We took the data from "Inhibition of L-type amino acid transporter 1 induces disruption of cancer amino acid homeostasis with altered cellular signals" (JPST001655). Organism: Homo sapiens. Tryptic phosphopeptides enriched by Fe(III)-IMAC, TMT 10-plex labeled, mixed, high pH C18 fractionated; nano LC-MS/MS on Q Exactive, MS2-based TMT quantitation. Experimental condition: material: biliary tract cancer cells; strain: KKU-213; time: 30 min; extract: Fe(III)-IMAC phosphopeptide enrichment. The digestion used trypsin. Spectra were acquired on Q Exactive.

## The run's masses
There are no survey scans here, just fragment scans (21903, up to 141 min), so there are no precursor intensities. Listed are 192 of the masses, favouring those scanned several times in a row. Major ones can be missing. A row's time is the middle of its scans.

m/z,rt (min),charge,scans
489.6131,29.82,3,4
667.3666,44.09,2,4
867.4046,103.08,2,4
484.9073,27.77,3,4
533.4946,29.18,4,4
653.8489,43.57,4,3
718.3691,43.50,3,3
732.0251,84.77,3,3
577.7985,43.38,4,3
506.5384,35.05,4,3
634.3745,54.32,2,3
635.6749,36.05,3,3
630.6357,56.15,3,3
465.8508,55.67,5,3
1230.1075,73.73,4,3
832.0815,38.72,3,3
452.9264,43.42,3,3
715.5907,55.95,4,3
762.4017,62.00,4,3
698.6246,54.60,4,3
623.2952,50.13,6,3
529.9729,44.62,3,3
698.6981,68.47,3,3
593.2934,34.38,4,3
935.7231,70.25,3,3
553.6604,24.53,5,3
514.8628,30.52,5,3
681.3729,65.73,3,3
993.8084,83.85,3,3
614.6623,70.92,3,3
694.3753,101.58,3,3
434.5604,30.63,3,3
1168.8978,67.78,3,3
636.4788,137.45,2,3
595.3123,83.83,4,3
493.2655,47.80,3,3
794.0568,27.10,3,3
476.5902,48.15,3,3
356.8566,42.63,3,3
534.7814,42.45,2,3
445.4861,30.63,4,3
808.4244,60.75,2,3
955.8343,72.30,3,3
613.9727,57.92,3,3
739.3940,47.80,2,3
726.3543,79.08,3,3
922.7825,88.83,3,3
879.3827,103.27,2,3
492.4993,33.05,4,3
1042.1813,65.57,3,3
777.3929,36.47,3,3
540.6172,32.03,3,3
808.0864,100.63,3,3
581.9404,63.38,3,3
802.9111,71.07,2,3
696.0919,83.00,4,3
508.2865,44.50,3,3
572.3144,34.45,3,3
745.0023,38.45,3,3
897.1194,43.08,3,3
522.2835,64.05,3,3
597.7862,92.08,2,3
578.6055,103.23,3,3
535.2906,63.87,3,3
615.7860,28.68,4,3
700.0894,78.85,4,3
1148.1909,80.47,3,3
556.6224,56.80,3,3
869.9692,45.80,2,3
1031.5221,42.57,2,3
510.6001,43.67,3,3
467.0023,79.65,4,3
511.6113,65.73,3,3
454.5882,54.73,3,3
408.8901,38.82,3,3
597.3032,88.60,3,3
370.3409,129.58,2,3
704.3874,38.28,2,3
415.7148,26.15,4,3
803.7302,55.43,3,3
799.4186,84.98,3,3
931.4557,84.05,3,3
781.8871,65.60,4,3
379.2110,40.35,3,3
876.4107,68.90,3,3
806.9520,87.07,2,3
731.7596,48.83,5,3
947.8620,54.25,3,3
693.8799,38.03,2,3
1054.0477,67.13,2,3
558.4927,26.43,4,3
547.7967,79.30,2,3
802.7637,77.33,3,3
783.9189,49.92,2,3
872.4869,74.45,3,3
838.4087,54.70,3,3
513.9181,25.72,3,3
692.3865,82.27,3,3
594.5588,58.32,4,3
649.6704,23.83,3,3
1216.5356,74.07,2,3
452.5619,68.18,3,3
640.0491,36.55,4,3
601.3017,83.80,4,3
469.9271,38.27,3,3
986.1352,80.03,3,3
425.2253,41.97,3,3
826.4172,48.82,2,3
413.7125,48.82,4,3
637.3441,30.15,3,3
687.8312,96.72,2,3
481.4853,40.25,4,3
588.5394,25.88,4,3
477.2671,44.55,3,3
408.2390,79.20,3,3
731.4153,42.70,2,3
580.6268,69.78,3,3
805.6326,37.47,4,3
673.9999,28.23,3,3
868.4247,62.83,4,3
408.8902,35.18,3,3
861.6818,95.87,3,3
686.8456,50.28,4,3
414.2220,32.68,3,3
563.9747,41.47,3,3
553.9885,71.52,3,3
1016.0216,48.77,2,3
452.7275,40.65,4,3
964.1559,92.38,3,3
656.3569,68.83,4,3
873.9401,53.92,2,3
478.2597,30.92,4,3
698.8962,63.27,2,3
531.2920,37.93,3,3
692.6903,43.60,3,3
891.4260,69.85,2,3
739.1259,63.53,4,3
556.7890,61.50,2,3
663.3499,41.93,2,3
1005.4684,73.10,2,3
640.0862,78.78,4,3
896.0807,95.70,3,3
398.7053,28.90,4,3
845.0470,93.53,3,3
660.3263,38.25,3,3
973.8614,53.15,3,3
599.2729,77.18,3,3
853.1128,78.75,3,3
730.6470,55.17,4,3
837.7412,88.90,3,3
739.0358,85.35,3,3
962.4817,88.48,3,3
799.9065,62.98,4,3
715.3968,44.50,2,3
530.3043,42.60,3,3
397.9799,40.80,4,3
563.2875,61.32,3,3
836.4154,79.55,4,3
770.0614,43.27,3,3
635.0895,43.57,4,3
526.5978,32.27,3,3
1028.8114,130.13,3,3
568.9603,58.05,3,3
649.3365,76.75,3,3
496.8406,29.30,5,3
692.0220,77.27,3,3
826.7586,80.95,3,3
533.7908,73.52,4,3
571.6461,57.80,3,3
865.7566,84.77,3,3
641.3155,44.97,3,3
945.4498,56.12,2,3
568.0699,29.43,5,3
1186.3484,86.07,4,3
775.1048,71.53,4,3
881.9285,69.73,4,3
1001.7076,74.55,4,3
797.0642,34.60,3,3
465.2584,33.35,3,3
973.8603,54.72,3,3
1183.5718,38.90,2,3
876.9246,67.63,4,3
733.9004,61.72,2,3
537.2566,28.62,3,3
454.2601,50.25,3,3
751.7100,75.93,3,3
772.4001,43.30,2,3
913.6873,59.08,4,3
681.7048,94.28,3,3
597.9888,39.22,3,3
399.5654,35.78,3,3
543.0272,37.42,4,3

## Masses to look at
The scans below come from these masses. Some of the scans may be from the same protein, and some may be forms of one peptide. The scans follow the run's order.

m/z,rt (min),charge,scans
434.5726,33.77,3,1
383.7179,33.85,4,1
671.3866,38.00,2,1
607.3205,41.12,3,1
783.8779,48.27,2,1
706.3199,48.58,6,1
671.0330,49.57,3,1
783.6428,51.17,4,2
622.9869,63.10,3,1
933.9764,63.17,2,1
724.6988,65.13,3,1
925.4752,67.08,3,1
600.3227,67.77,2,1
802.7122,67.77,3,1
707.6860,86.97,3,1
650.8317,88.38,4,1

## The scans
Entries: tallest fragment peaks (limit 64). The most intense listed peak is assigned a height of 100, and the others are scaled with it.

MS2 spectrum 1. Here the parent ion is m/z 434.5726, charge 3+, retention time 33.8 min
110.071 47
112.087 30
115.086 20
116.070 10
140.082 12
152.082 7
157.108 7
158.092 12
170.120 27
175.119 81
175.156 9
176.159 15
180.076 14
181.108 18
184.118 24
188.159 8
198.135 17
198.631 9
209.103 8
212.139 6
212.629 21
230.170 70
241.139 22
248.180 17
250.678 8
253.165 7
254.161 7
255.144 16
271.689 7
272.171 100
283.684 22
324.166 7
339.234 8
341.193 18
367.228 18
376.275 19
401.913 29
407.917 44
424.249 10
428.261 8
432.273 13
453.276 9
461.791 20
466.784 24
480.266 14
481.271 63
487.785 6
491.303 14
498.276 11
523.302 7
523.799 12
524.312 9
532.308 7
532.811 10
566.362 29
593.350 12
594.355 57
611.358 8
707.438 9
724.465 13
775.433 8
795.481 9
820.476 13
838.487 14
Proposed peptide: [+229.1629]-HGGLIRS[+79.9663]PR - 0.99
Peak annotations: imm. H 110.07, imm. R-NH3 112.09, y1-H2O 157.11, y1-NH3 158.09, y1 175.12, b1++ 184.12, b2++ 212.63, intact tag 230.17, b3++ 241.14, y2-H2O 254.16, y2-NH3 255.14, y2 272.17, a1 339.23, y3-H3PO4 341.19, b1 367.23, parent-H3PO4+++ 401.91, b2 424.25, b6++ 432.27, a3 453.28, b7-H3PO4++ 466.78, b3 481.27, a4 566.36, b4 594.36, b5 707.44

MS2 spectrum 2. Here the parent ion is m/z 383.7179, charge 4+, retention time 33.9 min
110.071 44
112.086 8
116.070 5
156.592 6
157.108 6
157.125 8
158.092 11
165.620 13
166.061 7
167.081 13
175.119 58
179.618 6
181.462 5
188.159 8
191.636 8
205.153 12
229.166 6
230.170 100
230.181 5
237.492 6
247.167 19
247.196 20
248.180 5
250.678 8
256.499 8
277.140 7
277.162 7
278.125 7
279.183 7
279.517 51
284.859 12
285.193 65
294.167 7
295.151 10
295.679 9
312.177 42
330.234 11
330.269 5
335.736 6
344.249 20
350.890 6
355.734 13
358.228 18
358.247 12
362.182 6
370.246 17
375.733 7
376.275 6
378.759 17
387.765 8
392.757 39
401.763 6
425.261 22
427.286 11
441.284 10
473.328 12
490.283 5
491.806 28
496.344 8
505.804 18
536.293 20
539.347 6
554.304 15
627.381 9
Proposed peptide: [+229.1629]-MMEEK[+229.1629]LHR - 0.35
Peak annotations: imm. H 110.07, imm. R-NH3 112.09, y2++ 156.59, y1-H2O 157.11, y1-NH3 158.09, y1 175.12, intact tag 230.17, y2-H2O 294.17, y2-NH3 295.15, y2 312.18, y3 425.26, b5++ 554.30

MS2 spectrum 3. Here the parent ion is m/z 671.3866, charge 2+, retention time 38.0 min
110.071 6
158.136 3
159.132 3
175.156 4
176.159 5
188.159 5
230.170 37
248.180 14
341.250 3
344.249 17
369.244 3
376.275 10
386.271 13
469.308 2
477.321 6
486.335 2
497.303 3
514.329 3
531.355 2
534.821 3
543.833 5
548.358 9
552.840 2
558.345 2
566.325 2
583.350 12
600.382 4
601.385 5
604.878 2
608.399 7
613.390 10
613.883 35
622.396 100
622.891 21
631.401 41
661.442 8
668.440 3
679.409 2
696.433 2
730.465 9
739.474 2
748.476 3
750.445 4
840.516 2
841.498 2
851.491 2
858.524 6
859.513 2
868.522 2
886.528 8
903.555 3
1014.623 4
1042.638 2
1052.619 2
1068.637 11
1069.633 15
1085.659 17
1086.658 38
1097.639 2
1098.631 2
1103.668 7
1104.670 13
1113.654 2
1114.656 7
Proposed peptide: [+229.1629]-RQS[+79.9663]LATK[+229.1629] - 0.99
Peak annotations: intact tag 230.17, y1 376.28, b1 386.27, y2 477.32, a2 486.34, b2-NH3 497.30, b2 514.33, y3 548.36, b3-H3PO4 583.35, parent-H3PO4++ 622.40, y4 661.44, b4-H3PO4 696.43, y5-H3PO4 730.47, y6-H3PO4 858.52, b6-H3PO4 868.52

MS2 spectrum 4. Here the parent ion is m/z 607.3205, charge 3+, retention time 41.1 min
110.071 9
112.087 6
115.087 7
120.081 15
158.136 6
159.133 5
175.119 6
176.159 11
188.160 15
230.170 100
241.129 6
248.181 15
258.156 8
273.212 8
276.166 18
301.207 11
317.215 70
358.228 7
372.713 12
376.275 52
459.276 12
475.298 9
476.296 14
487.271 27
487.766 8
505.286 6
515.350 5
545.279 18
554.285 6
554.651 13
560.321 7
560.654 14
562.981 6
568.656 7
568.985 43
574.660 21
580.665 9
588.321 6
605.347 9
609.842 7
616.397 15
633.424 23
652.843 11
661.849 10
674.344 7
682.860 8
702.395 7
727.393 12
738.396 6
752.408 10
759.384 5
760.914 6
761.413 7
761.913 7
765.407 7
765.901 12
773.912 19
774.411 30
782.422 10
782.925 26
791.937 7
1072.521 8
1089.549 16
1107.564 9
Proposed peptide: [+229.1629]-AGETRFT[+79.9663]DTRK[+229.1629] - 0.99
Peak annotations: imm. R-NH3 112.09, imm. F 120.08, intact tag 230.17, a1 273.21, b1 301.21, y3++ 317.22, b2 358.23, b5++ 372.71, y1 376.28, a3 459.28, b3 487.27, b7-H3PO4++ 487.77, y2-NH3 515.35, b8-H3PO4++ 545.28, a4 560.32, parent-H3PO4+++ 574.66, b4 588.32, y3-NH3 616.40, y3 633.42, b5-NH3 727.39, b8-H3PO4 1089.55

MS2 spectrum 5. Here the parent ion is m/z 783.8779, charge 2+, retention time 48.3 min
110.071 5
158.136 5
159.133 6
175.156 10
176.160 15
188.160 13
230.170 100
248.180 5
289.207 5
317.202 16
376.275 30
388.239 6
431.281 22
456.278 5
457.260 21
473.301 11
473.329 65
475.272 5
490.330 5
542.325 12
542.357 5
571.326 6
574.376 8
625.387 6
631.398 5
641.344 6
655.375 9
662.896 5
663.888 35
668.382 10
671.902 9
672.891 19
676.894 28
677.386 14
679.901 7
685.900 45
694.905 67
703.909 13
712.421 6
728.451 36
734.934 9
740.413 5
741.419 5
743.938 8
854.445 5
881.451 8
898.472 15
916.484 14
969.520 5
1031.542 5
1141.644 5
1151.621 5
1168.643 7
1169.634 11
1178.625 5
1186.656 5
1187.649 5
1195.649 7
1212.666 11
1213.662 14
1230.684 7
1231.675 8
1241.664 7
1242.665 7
Proposed peptide: [+229.1629]-SRS[+79.9663]WTS[+79.9663]PK[+229.1629] - 0.65; alternatively [+229.1629]-SRSWT[+79.9663]S[+79.9663]PK[+229.1629] - 0.30
Peak annotations for the first candidate: intact tag 230.17, a1 289.21, b1 317.20, y1 376.28, b2-NH3 456.28, b2 473.30, y2 473.33, b3-H3PO4 542.33, y3-H3PO4 542.36

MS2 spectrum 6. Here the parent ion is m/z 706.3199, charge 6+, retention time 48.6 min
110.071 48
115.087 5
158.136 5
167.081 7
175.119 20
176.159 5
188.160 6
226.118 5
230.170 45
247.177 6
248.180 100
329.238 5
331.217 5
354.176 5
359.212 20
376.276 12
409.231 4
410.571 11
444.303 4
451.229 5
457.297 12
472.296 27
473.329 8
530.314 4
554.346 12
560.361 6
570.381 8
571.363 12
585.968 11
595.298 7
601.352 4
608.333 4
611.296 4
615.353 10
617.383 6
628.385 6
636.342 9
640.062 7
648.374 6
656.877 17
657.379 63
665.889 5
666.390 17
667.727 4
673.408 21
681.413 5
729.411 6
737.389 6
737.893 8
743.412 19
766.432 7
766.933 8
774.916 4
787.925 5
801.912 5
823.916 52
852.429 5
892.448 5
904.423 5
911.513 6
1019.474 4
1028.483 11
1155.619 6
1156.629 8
Proposed peptide: not identified

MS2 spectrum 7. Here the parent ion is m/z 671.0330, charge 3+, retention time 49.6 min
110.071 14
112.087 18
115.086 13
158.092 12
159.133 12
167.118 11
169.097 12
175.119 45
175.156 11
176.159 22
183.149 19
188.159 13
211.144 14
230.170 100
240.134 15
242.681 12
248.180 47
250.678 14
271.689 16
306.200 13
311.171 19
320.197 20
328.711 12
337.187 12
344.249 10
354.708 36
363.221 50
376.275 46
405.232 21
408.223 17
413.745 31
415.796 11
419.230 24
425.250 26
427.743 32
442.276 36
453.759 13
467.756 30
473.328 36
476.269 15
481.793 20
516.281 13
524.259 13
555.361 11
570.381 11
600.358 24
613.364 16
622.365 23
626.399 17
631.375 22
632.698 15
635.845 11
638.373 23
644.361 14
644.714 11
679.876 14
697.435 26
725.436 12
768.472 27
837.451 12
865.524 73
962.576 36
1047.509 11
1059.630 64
Proposed peptide: [+229.1629]-RRNS[+79.9663]EPPPAAALPLGR - 0.99
Peak annotations: imm. R-NH3 112.09, y1-NH3 158.09, internal-PA 169.10, y1 175.12, internal-LP-CO 183.15, internal-LP 211.14, intact tag 230.17, internal-PAA 240.13, b2++ 271.69, internal-PAAA 311.17, b3-NH3++ 320.20, b3++ 328.71, internal-PPAA 337.19, b4-H3PO4++ 363.22, internal-PPAAA 408.22, y4-NH3 425.25, b5-H3PO4++ 427.74, y4 442.28, b6-H3PO4++ 476.27, y10++ 481.79, y5 555.36, y6 626.40, parent-H3PO4+++ 638.37, b10-H3PO4++ 644.36, b11-H3PO4++ 679.88, y7 697.44, b4-H3PO4 725.44, y8 768.47, y9 865.52, y10 962.58, y11 1059.63

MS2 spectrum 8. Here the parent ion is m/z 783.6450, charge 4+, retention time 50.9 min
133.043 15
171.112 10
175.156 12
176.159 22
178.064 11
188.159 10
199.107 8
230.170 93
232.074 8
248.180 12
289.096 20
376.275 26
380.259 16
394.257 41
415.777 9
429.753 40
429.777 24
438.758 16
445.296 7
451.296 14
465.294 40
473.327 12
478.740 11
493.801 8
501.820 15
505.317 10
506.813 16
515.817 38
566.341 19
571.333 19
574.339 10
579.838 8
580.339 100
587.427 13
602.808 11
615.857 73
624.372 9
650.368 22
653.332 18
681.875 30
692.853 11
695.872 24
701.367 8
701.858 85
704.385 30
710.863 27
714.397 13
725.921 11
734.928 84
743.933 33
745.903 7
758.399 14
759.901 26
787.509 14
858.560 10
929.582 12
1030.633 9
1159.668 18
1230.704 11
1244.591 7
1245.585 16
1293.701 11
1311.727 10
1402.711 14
Proposed peptide: [+229.1629]-K[+229.1629]AEAATEAC[+57.0215]QLPTSSGDAGRES[+79.9663]K[+229.1629] - 0.95
Peak annotations: imm. C(cam) 133.04, internal-PT-CO 171.11, internal-PT 199.11, intact tag 230.17, internal-AC[+57.0215] 232.07, internal-C[+57.0215]Q 289.10, y1 376.28, b3++ 394.26, y6-H3PO4++ 429.75, b4++ 429.78, y2-H3PO4 445.30, b5++ 465.29, y6++ 478.74, b6-H2O++ 506.81, b6++ 515.82, b7-H2O++ 571.33, y3-H3PO4 574.34, b7++ 580.34, b1 587.43, y10-H3PO4++ 602.81, b8++ 615.86, y11-H3PO4++ 653.33, b9++ 695.87, y12-H3PO4++ 701.86, y13-H3PO4++ 758.40, b10++ 759.90, b3 787.51, b5 929.58, b6 1030.63, b7 1159.67, b8 1230.70, y12-H3PO4 1402.71

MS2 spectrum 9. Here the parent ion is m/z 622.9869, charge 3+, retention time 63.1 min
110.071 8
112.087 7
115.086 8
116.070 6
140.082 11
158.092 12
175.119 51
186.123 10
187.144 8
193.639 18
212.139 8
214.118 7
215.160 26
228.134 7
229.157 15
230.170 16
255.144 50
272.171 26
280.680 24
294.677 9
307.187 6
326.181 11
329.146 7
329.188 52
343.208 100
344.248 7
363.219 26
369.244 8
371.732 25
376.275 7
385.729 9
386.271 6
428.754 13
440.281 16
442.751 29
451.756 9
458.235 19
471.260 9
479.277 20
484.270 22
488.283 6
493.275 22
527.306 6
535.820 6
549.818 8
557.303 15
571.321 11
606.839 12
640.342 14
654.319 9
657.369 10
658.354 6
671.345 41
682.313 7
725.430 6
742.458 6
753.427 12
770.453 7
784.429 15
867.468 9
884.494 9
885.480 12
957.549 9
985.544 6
Proposed peptide: [+229.1629]-RAMS[+79.9663]LNTLNVDAPR - 0.99
Peak annotations: imm. R-NH3 112.09, y1-NH3 158.09, y1 175.12, internal-NV-CO 186.12, b1++ 193.64, internal-NV 214.12, internal-LN 228.13, b2++ 229.16, intact tag 230.17, y2-NH3 255.14, y2 272.17, b3++ 294.68, y3-NH3 326.18, internal-NVD 329.15, b4-H3PO4++ 329.19, y3 343.21, b5-H3PO4++ 385.73, b1 386.27, b2-NH3 440.28, b6-H3PO4++ 442.75, y4 458.24, b7-H3PO4++ 493.28, b8-H3PO4++ 549.82, y5 557.30, b3-NH3 571.32, b9-H3PO4++ 606.84, y6-NH3 654.32, b4-H3PO4 657.37, y6 671.35, b5-H3PO4 770.45, y7 784.43, y8-H2O 867.47, b6-H3PO4 884.49, y8 885.48, b7-H3PO4 985.54

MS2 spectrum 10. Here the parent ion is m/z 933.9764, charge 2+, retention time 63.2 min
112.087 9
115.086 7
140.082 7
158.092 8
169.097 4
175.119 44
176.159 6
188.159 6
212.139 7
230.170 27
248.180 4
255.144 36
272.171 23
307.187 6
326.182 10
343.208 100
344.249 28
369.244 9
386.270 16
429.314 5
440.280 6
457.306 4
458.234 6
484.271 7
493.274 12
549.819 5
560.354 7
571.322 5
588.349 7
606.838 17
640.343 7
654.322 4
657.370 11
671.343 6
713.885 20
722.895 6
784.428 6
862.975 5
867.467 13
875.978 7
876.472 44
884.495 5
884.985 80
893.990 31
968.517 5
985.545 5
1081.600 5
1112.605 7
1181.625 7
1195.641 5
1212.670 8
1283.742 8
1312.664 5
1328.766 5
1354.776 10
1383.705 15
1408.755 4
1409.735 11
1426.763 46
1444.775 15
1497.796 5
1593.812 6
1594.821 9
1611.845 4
The same neutral mass as scan 9, at another charge and at about the same time. Shared peaks include that scan's b1, y1, y2, y3, y4, y6 and y7.
Proposed peptide: [+229.1629]-RAMS[+79.9663]LNTLNVDAPR - 0.70; alternatively [+229.1629]-RAMSLNT[+79.9663]LNVDAPR - 0.30
Peak annotations for the first candidate: imm. R-NH3 112.09, y1-NH3 158.09, internal-AP 169.10, y1 175.12, intact tag 230.17, y2-NH3 255.14, y2 272.17, y3-NH3 326.18, y3 343.21, b1 386.27, a2 429.31, b2-NH3 440.28, b2 457.31, y4 458.23, b7-H3PO4++ 493.27, b8-H3PO4++ 549.82, a3 560.35, b3-NH3 571.32, b3 588.35, b9-H3PO4++ 606.84, y6-NH3 654.32, b4-H3PO4 657.37, y6 671.34, b11-H3PO4++ 713.89, y7 784.43, y8-H2O 867.47, b6-H3PO4 884.50, parent-H3PO4++ 884.99, b7-H3PO4 985.55, y10 1112.61, y11-H3PO4 1181.63, b9-H3PO4 1212.67, y12-H3PO4 1312.66, y13-H3PO4 1383.71, b11-H3PO4 1426.76, b12-H3PO4 1497.80

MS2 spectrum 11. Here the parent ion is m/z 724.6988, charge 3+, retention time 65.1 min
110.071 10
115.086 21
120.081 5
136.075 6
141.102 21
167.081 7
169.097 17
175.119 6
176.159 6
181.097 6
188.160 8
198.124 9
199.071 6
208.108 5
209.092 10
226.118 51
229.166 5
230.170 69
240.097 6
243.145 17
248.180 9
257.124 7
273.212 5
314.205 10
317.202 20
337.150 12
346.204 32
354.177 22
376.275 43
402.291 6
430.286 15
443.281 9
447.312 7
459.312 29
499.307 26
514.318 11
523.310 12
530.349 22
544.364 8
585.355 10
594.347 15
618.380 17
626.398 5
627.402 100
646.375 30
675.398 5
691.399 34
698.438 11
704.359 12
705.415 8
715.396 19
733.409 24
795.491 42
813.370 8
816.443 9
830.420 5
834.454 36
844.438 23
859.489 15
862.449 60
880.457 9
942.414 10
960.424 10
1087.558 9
Proposed peptide: [+229.1629]-SLS[+79.9663]FSEPQQPAPAM[+15.9949]K[+229.1629] - 0.95
Peak annotations: imm. F 120.08, intact tag 230.17, y4-CH4SO++ 314.21, b1 317.20, y4++ 346.20, internal-PQQ 354.18, y1 376.28, a2 402.29, b2 430.29, y2-CH4SO 459.31, b3-H3PO4 499.31, y2 523.31, y3-CH4SO 530.35, y3 594.35, y4-CH4SO 627.40, b4-H3PO4 646.38, y4 691.40, y5-CH4SO 698.44, b5-H3PO4 733.41, y6-CH4SO 795.49, b5-H2O 813.37, y6 859.49, b6-H3PO4 862.45, b6-H2O 942.41, b6 960.42, b8-H3PO4 1087.56

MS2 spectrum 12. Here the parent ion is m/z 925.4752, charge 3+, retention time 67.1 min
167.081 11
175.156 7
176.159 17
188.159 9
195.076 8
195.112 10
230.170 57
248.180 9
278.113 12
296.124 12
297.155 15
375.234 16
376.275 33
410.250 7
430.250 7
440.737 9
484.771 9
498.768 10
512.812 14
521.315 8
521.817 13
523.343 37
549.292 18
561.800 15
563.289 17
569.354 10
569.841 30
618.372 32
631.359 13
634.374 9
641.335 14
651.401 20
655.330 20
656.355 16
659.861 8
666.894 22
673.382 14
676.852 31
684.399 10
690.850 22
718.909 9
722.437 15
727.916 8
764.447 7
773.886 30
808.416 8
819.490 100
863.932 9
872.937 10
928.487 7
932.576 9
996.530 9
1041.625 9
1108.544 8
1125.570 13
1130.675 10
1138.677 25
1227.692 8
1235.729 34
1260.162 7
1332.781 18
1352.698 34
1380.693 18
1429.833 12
Proposed peptide: [+229.1629]-EASRPPEEPSAPS[+79.9663]PTLPAQFK[+229.1629] - 0.99
Peak annotations: internal-PP 195.11, intact tag 230.17, internal-PAQ 297.16, y1 376.28, y5++ 410.25, b2 430.25, b7++ 498.77, y2 523.34, b8++ 563.29, y3-NH3 634.37, y3 651.40, b10++ 655.33, b4-NH3 656.36, b4 673.38, y11-H3PO4++ 684.40, b11++ 690.85, y4 722.44, y12-H3PO4++ 727.92, b13-H3PO4++ 773.89, y5 819.49, b15-H3PO4++ 872.94, y6 932.58, b7 996.53, b8-NH3 1108.54, b8 1125.57, y8 1130.68, a11 1352.70, b11 1380.69

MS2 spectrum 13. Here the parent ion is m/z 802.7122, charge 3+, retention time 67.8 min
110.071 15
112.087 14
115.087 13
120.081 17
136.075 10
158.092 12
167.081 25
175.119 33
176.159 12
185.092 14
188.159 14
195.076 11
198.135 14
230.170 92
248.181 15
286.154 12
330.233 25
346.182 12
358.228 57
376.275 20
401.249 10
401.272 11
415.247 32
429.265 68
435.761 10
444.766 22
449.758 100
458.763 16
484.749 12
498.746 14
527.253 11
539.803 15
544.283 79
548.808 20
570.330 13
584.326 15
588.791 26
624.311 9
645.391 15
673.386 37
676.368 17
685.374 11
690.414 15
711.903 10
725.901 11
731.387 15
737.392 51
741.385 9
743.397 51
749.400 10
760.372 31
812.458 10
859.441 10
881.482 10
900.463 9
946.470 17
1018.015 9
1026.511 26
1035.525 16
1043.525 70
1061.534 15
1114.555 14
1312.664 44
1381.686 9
Proposed peptide: [+229.1629]-QAPFRS[+79.9663]PTAPSVFS[+79.9663]PTGNR - 0.98
Peak annotations: imm. R-NH3 112.09, imm. F 120.08, y1-NH3 158.09, internal-PS-H2O 167.08, y1 175.12, internal-PS 185.09, intact tag 230.17, a1 330.23, y3 346.18, b1 358.23, a2 401.27, b5++ 415.25, b2 429.27, b6-H3PO4++ 449.76, b6++ 498.75, y5-NH3 527.25, y5 544.28, b8-H3PO4++ 548.81, b9-H3PO4++ 584.33, b8-H2O++ 588.79, b9-H2O++ 624.31, a4 645.39, b4 673.39, b11-H3PO4++ 676.37, b12-H3PO4++ 725.90, y7-H3PO4 760.37, b5-NH3 812.46, y8-H3PO4 859.44, y9-H3PO4 946.47, y10-H3PO4 1043.53, y11-H3PO4 1114.56, y13-H3PO4 1312.66

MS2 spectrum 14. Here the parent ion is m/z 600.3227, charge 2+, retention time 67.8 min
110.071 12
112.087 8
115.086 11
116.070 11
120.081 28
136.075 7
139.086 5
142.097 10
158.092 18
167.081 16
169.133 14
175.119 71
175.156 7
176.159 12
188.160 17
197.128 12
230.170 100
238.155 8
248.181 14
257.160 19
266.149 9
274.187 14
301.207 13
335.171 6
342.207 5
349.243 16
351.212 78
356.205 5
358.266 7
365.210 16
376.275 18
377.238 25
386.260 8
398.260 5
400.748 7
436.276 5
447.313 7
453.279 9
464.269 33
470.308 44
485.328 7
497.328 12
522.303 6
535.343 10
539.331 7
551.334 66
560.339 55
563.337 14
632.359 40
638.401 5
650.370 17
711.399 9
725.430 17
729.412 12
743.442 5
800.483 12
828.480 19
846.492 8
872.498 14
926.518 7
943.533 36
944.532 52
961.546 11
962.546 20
Proposed peptide: [+229.1629]-FSVS[+79.9663]PVVR - 0.99
Peak annotations: imm. R-NH3 112.09, imm. F 120.08, y1-NH3 158.09, y1 175.12, intact tag 230.17, y2-NH3 257.16, y2 274.19, a1 349.24, b1 377.24, a2 436.28, y4-NH3 453.28, b2 464.27, y4 470.31, a3 535.34, y5-H3PO4 539.33, parent-H3PO4++ 551.33, b3 563.34, b4-H3PO4 632.36, y6-H3PO4 638.40, y7-H3PO4 725.43, b5-H3PO4 729.41, b6-H3PO4 828.48

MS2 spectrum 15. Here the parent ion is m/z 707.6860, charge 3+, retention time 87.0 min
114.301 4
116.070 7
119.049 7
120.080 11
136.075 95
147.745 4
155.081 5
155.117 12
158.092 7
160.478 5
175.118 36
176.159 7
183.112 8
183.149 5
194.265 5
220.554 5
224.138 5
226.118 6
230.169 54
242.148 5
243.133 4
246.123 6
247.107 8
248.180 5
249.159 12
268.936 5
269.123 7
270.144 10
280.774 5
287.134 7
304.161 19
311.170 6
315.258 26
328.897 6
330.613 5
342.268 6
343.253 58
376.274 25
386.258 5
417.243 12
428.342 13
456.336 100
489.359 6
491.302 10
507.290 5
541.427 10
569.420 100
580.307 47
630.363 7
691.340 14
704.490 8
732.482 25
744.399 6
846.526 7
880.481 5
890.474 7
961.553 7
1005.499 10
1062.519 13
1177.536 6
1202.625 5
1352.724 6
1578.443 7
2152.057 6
Proposed peptide: [+229.1629]-LILYNDGDS[+79.9663]LQYIER - 0.99
Peak annotations: imm. Y 136.08, y1-NH3 158.09, y1 175.12, intact tag 230.17, internal-LQ 242.15, internal-IE 243.13, y2-NH3 287.13, y2 304.16, a1 315.26, b1 343.25, y3 417.24, a2 428.34, b2 456.34, a3 541.43, b3 569.42, y4 580.31, y5-NH3 691.34, a4 704.49, b4 732.48, b5 846.53, y7-H3PO4 890.47, b6 961.55, y8-H3PO4 1005.50, y9-H3PO4 1062.52, y10-H3PO4 1177.54, b9-H3PO4 1202.63

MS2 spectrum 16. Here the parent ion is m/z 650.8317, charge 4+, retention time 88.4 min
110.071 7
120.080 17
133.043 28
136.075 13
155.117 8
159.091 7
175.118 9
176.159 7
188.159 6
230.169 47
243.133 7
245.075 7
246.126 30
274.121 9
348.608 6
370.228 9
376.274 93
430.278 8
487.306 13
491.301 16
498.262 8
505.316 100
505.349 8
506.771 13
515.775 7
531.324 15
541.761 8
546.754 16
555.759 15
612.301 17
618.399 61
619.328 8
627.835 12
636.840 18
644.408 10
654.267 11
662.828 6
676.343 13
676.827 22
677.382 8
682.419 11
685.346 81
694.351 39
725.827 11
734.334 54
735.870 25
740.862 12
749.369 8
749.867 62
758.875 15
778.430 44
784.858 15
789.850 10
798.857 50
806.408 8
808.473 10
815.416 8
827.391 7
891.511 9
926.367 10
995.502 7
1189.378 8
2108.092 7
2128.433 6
Proposed peptide: [+229.1629]-LNRSNS[+79.9663]ELEDEILC[+57.0215]LEK[+229.1629] - 0.65; alternatively [+229.1629]-LNRS[+79.9663]NSELEDEILC[+57.0215]LEK[+229.1629] - 0.30
Peak annotations for the first candidate: imm. C(cam) 133.04, intact tag 230.17, internal-EL 243.13, internal-ED 245.08, internal-LC[+57.0215]-CO 246.13, internal-LC[+57.0215] 274.12, y1 376.27, y2-H2O 487.31, y2 505.32, b7-H3PO4++ 506.77, b7-H2O++ 546.75, b7++ 555.76, b8++ 612.30, y3 618.40, b9-H3PO4++ 627.84, b9++ 676.83, b4-H2O 682.42, b10-H3PO4++ 685.35, b10-NH3++ 725.83, b10++ 734.33, b11-H3PO4++ 749.87, y4 778.43, b11-H2O++ 789.85, b11++ 798.86, b12-H3PO4++ 806.41, y5 891.51

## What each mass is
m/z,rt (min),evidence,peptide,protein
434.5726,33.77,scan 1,[+229.1629]-HGGLIRS[+79.9663]PR,U2AF2
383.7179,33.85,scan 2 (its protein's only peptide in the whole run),[+229.1629]-MMEEK[+229.1629]LHR (only a guess),"PARP9, if the peptide is right (rests on one peptide)"
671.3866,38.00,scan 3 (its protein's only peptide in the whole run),[+229.1629]-RQS[+79.9663]LATK[+229.1629],MYO1C (rests on one peptide)
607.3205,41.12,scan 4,[+229.1629]-AGETRFT[+79.9663]DTRK[+229.1629],EEF2
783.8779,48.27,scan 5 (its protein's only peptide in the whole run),[+229.1629]-SRS[+79.9663]WTS[+79.9663]PK[+229.1629] (site uncertain),SRSF10 (rests on one peptide)
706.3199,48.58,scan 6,unassigned,-
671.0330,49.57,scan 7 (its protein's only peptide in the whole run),[+229.1629]-RRNS[+79.9663]EPPPAAALPLGR,INAVA (rests on one peptide)
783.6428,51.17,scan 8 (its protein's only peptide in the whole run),[+229.1629]-K[+229.1629]AEAATEAC[+57.0215]QLPTSSGDAGRES[+79.9663]K[+229.1629],DCUN1D3 (rests on one peptide)
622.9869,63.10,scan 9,[+229.1629]-RAMS[+79.9663]LNTLNVDAPR,KLC3
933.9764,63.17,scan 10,[+229.1629]-RAMS[+79.9663]LNTLNVDAPR (site uncertain),KLC3
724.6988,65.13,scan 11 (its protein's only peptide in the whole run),[+229.1629]-SLS[+79.9663]FSEPQQPAPAM[+15.9949]K[+229.1629],ZNF395 (rests on one peptide)
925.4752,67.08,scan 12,[+229.1629]-EASRPPEEPSAPS[+79.9663]PTLPAQFK[+229.1629],NELFA
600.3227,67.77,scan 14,[+229.1629]-FSVS[+79.9663]PVVR,EEF2
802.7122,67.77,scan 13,[+229.1629]-QAPFRS[+79.9663]PTAPSVFS[+79.9663]PTGNR,NELFA
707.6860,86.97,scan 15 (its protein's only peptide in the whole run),[+229.1629]-LILYNDGDS[+79.9663]LQYIER,PLK1 (rests on one peptide)
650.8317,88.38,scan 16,[+229.1629]-LNRSNS[+79.9663]ELEDEILC[+57.0215]LEK[+229.1629] (site uncertain),MIA2 (or a close relative)

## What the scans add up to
- Scans 4 and 14: 2 peptides of Elongation factor 2 (EEF2, P13639). These scans cover residues 51-61 and 499-506 of its 858 residues.
- Scans 12 and 13: 2 peptides of Negative elongation factor A (NELFA, Q9H3P2). These scans cover residues 220-238 and 351-371 of its 528 residues.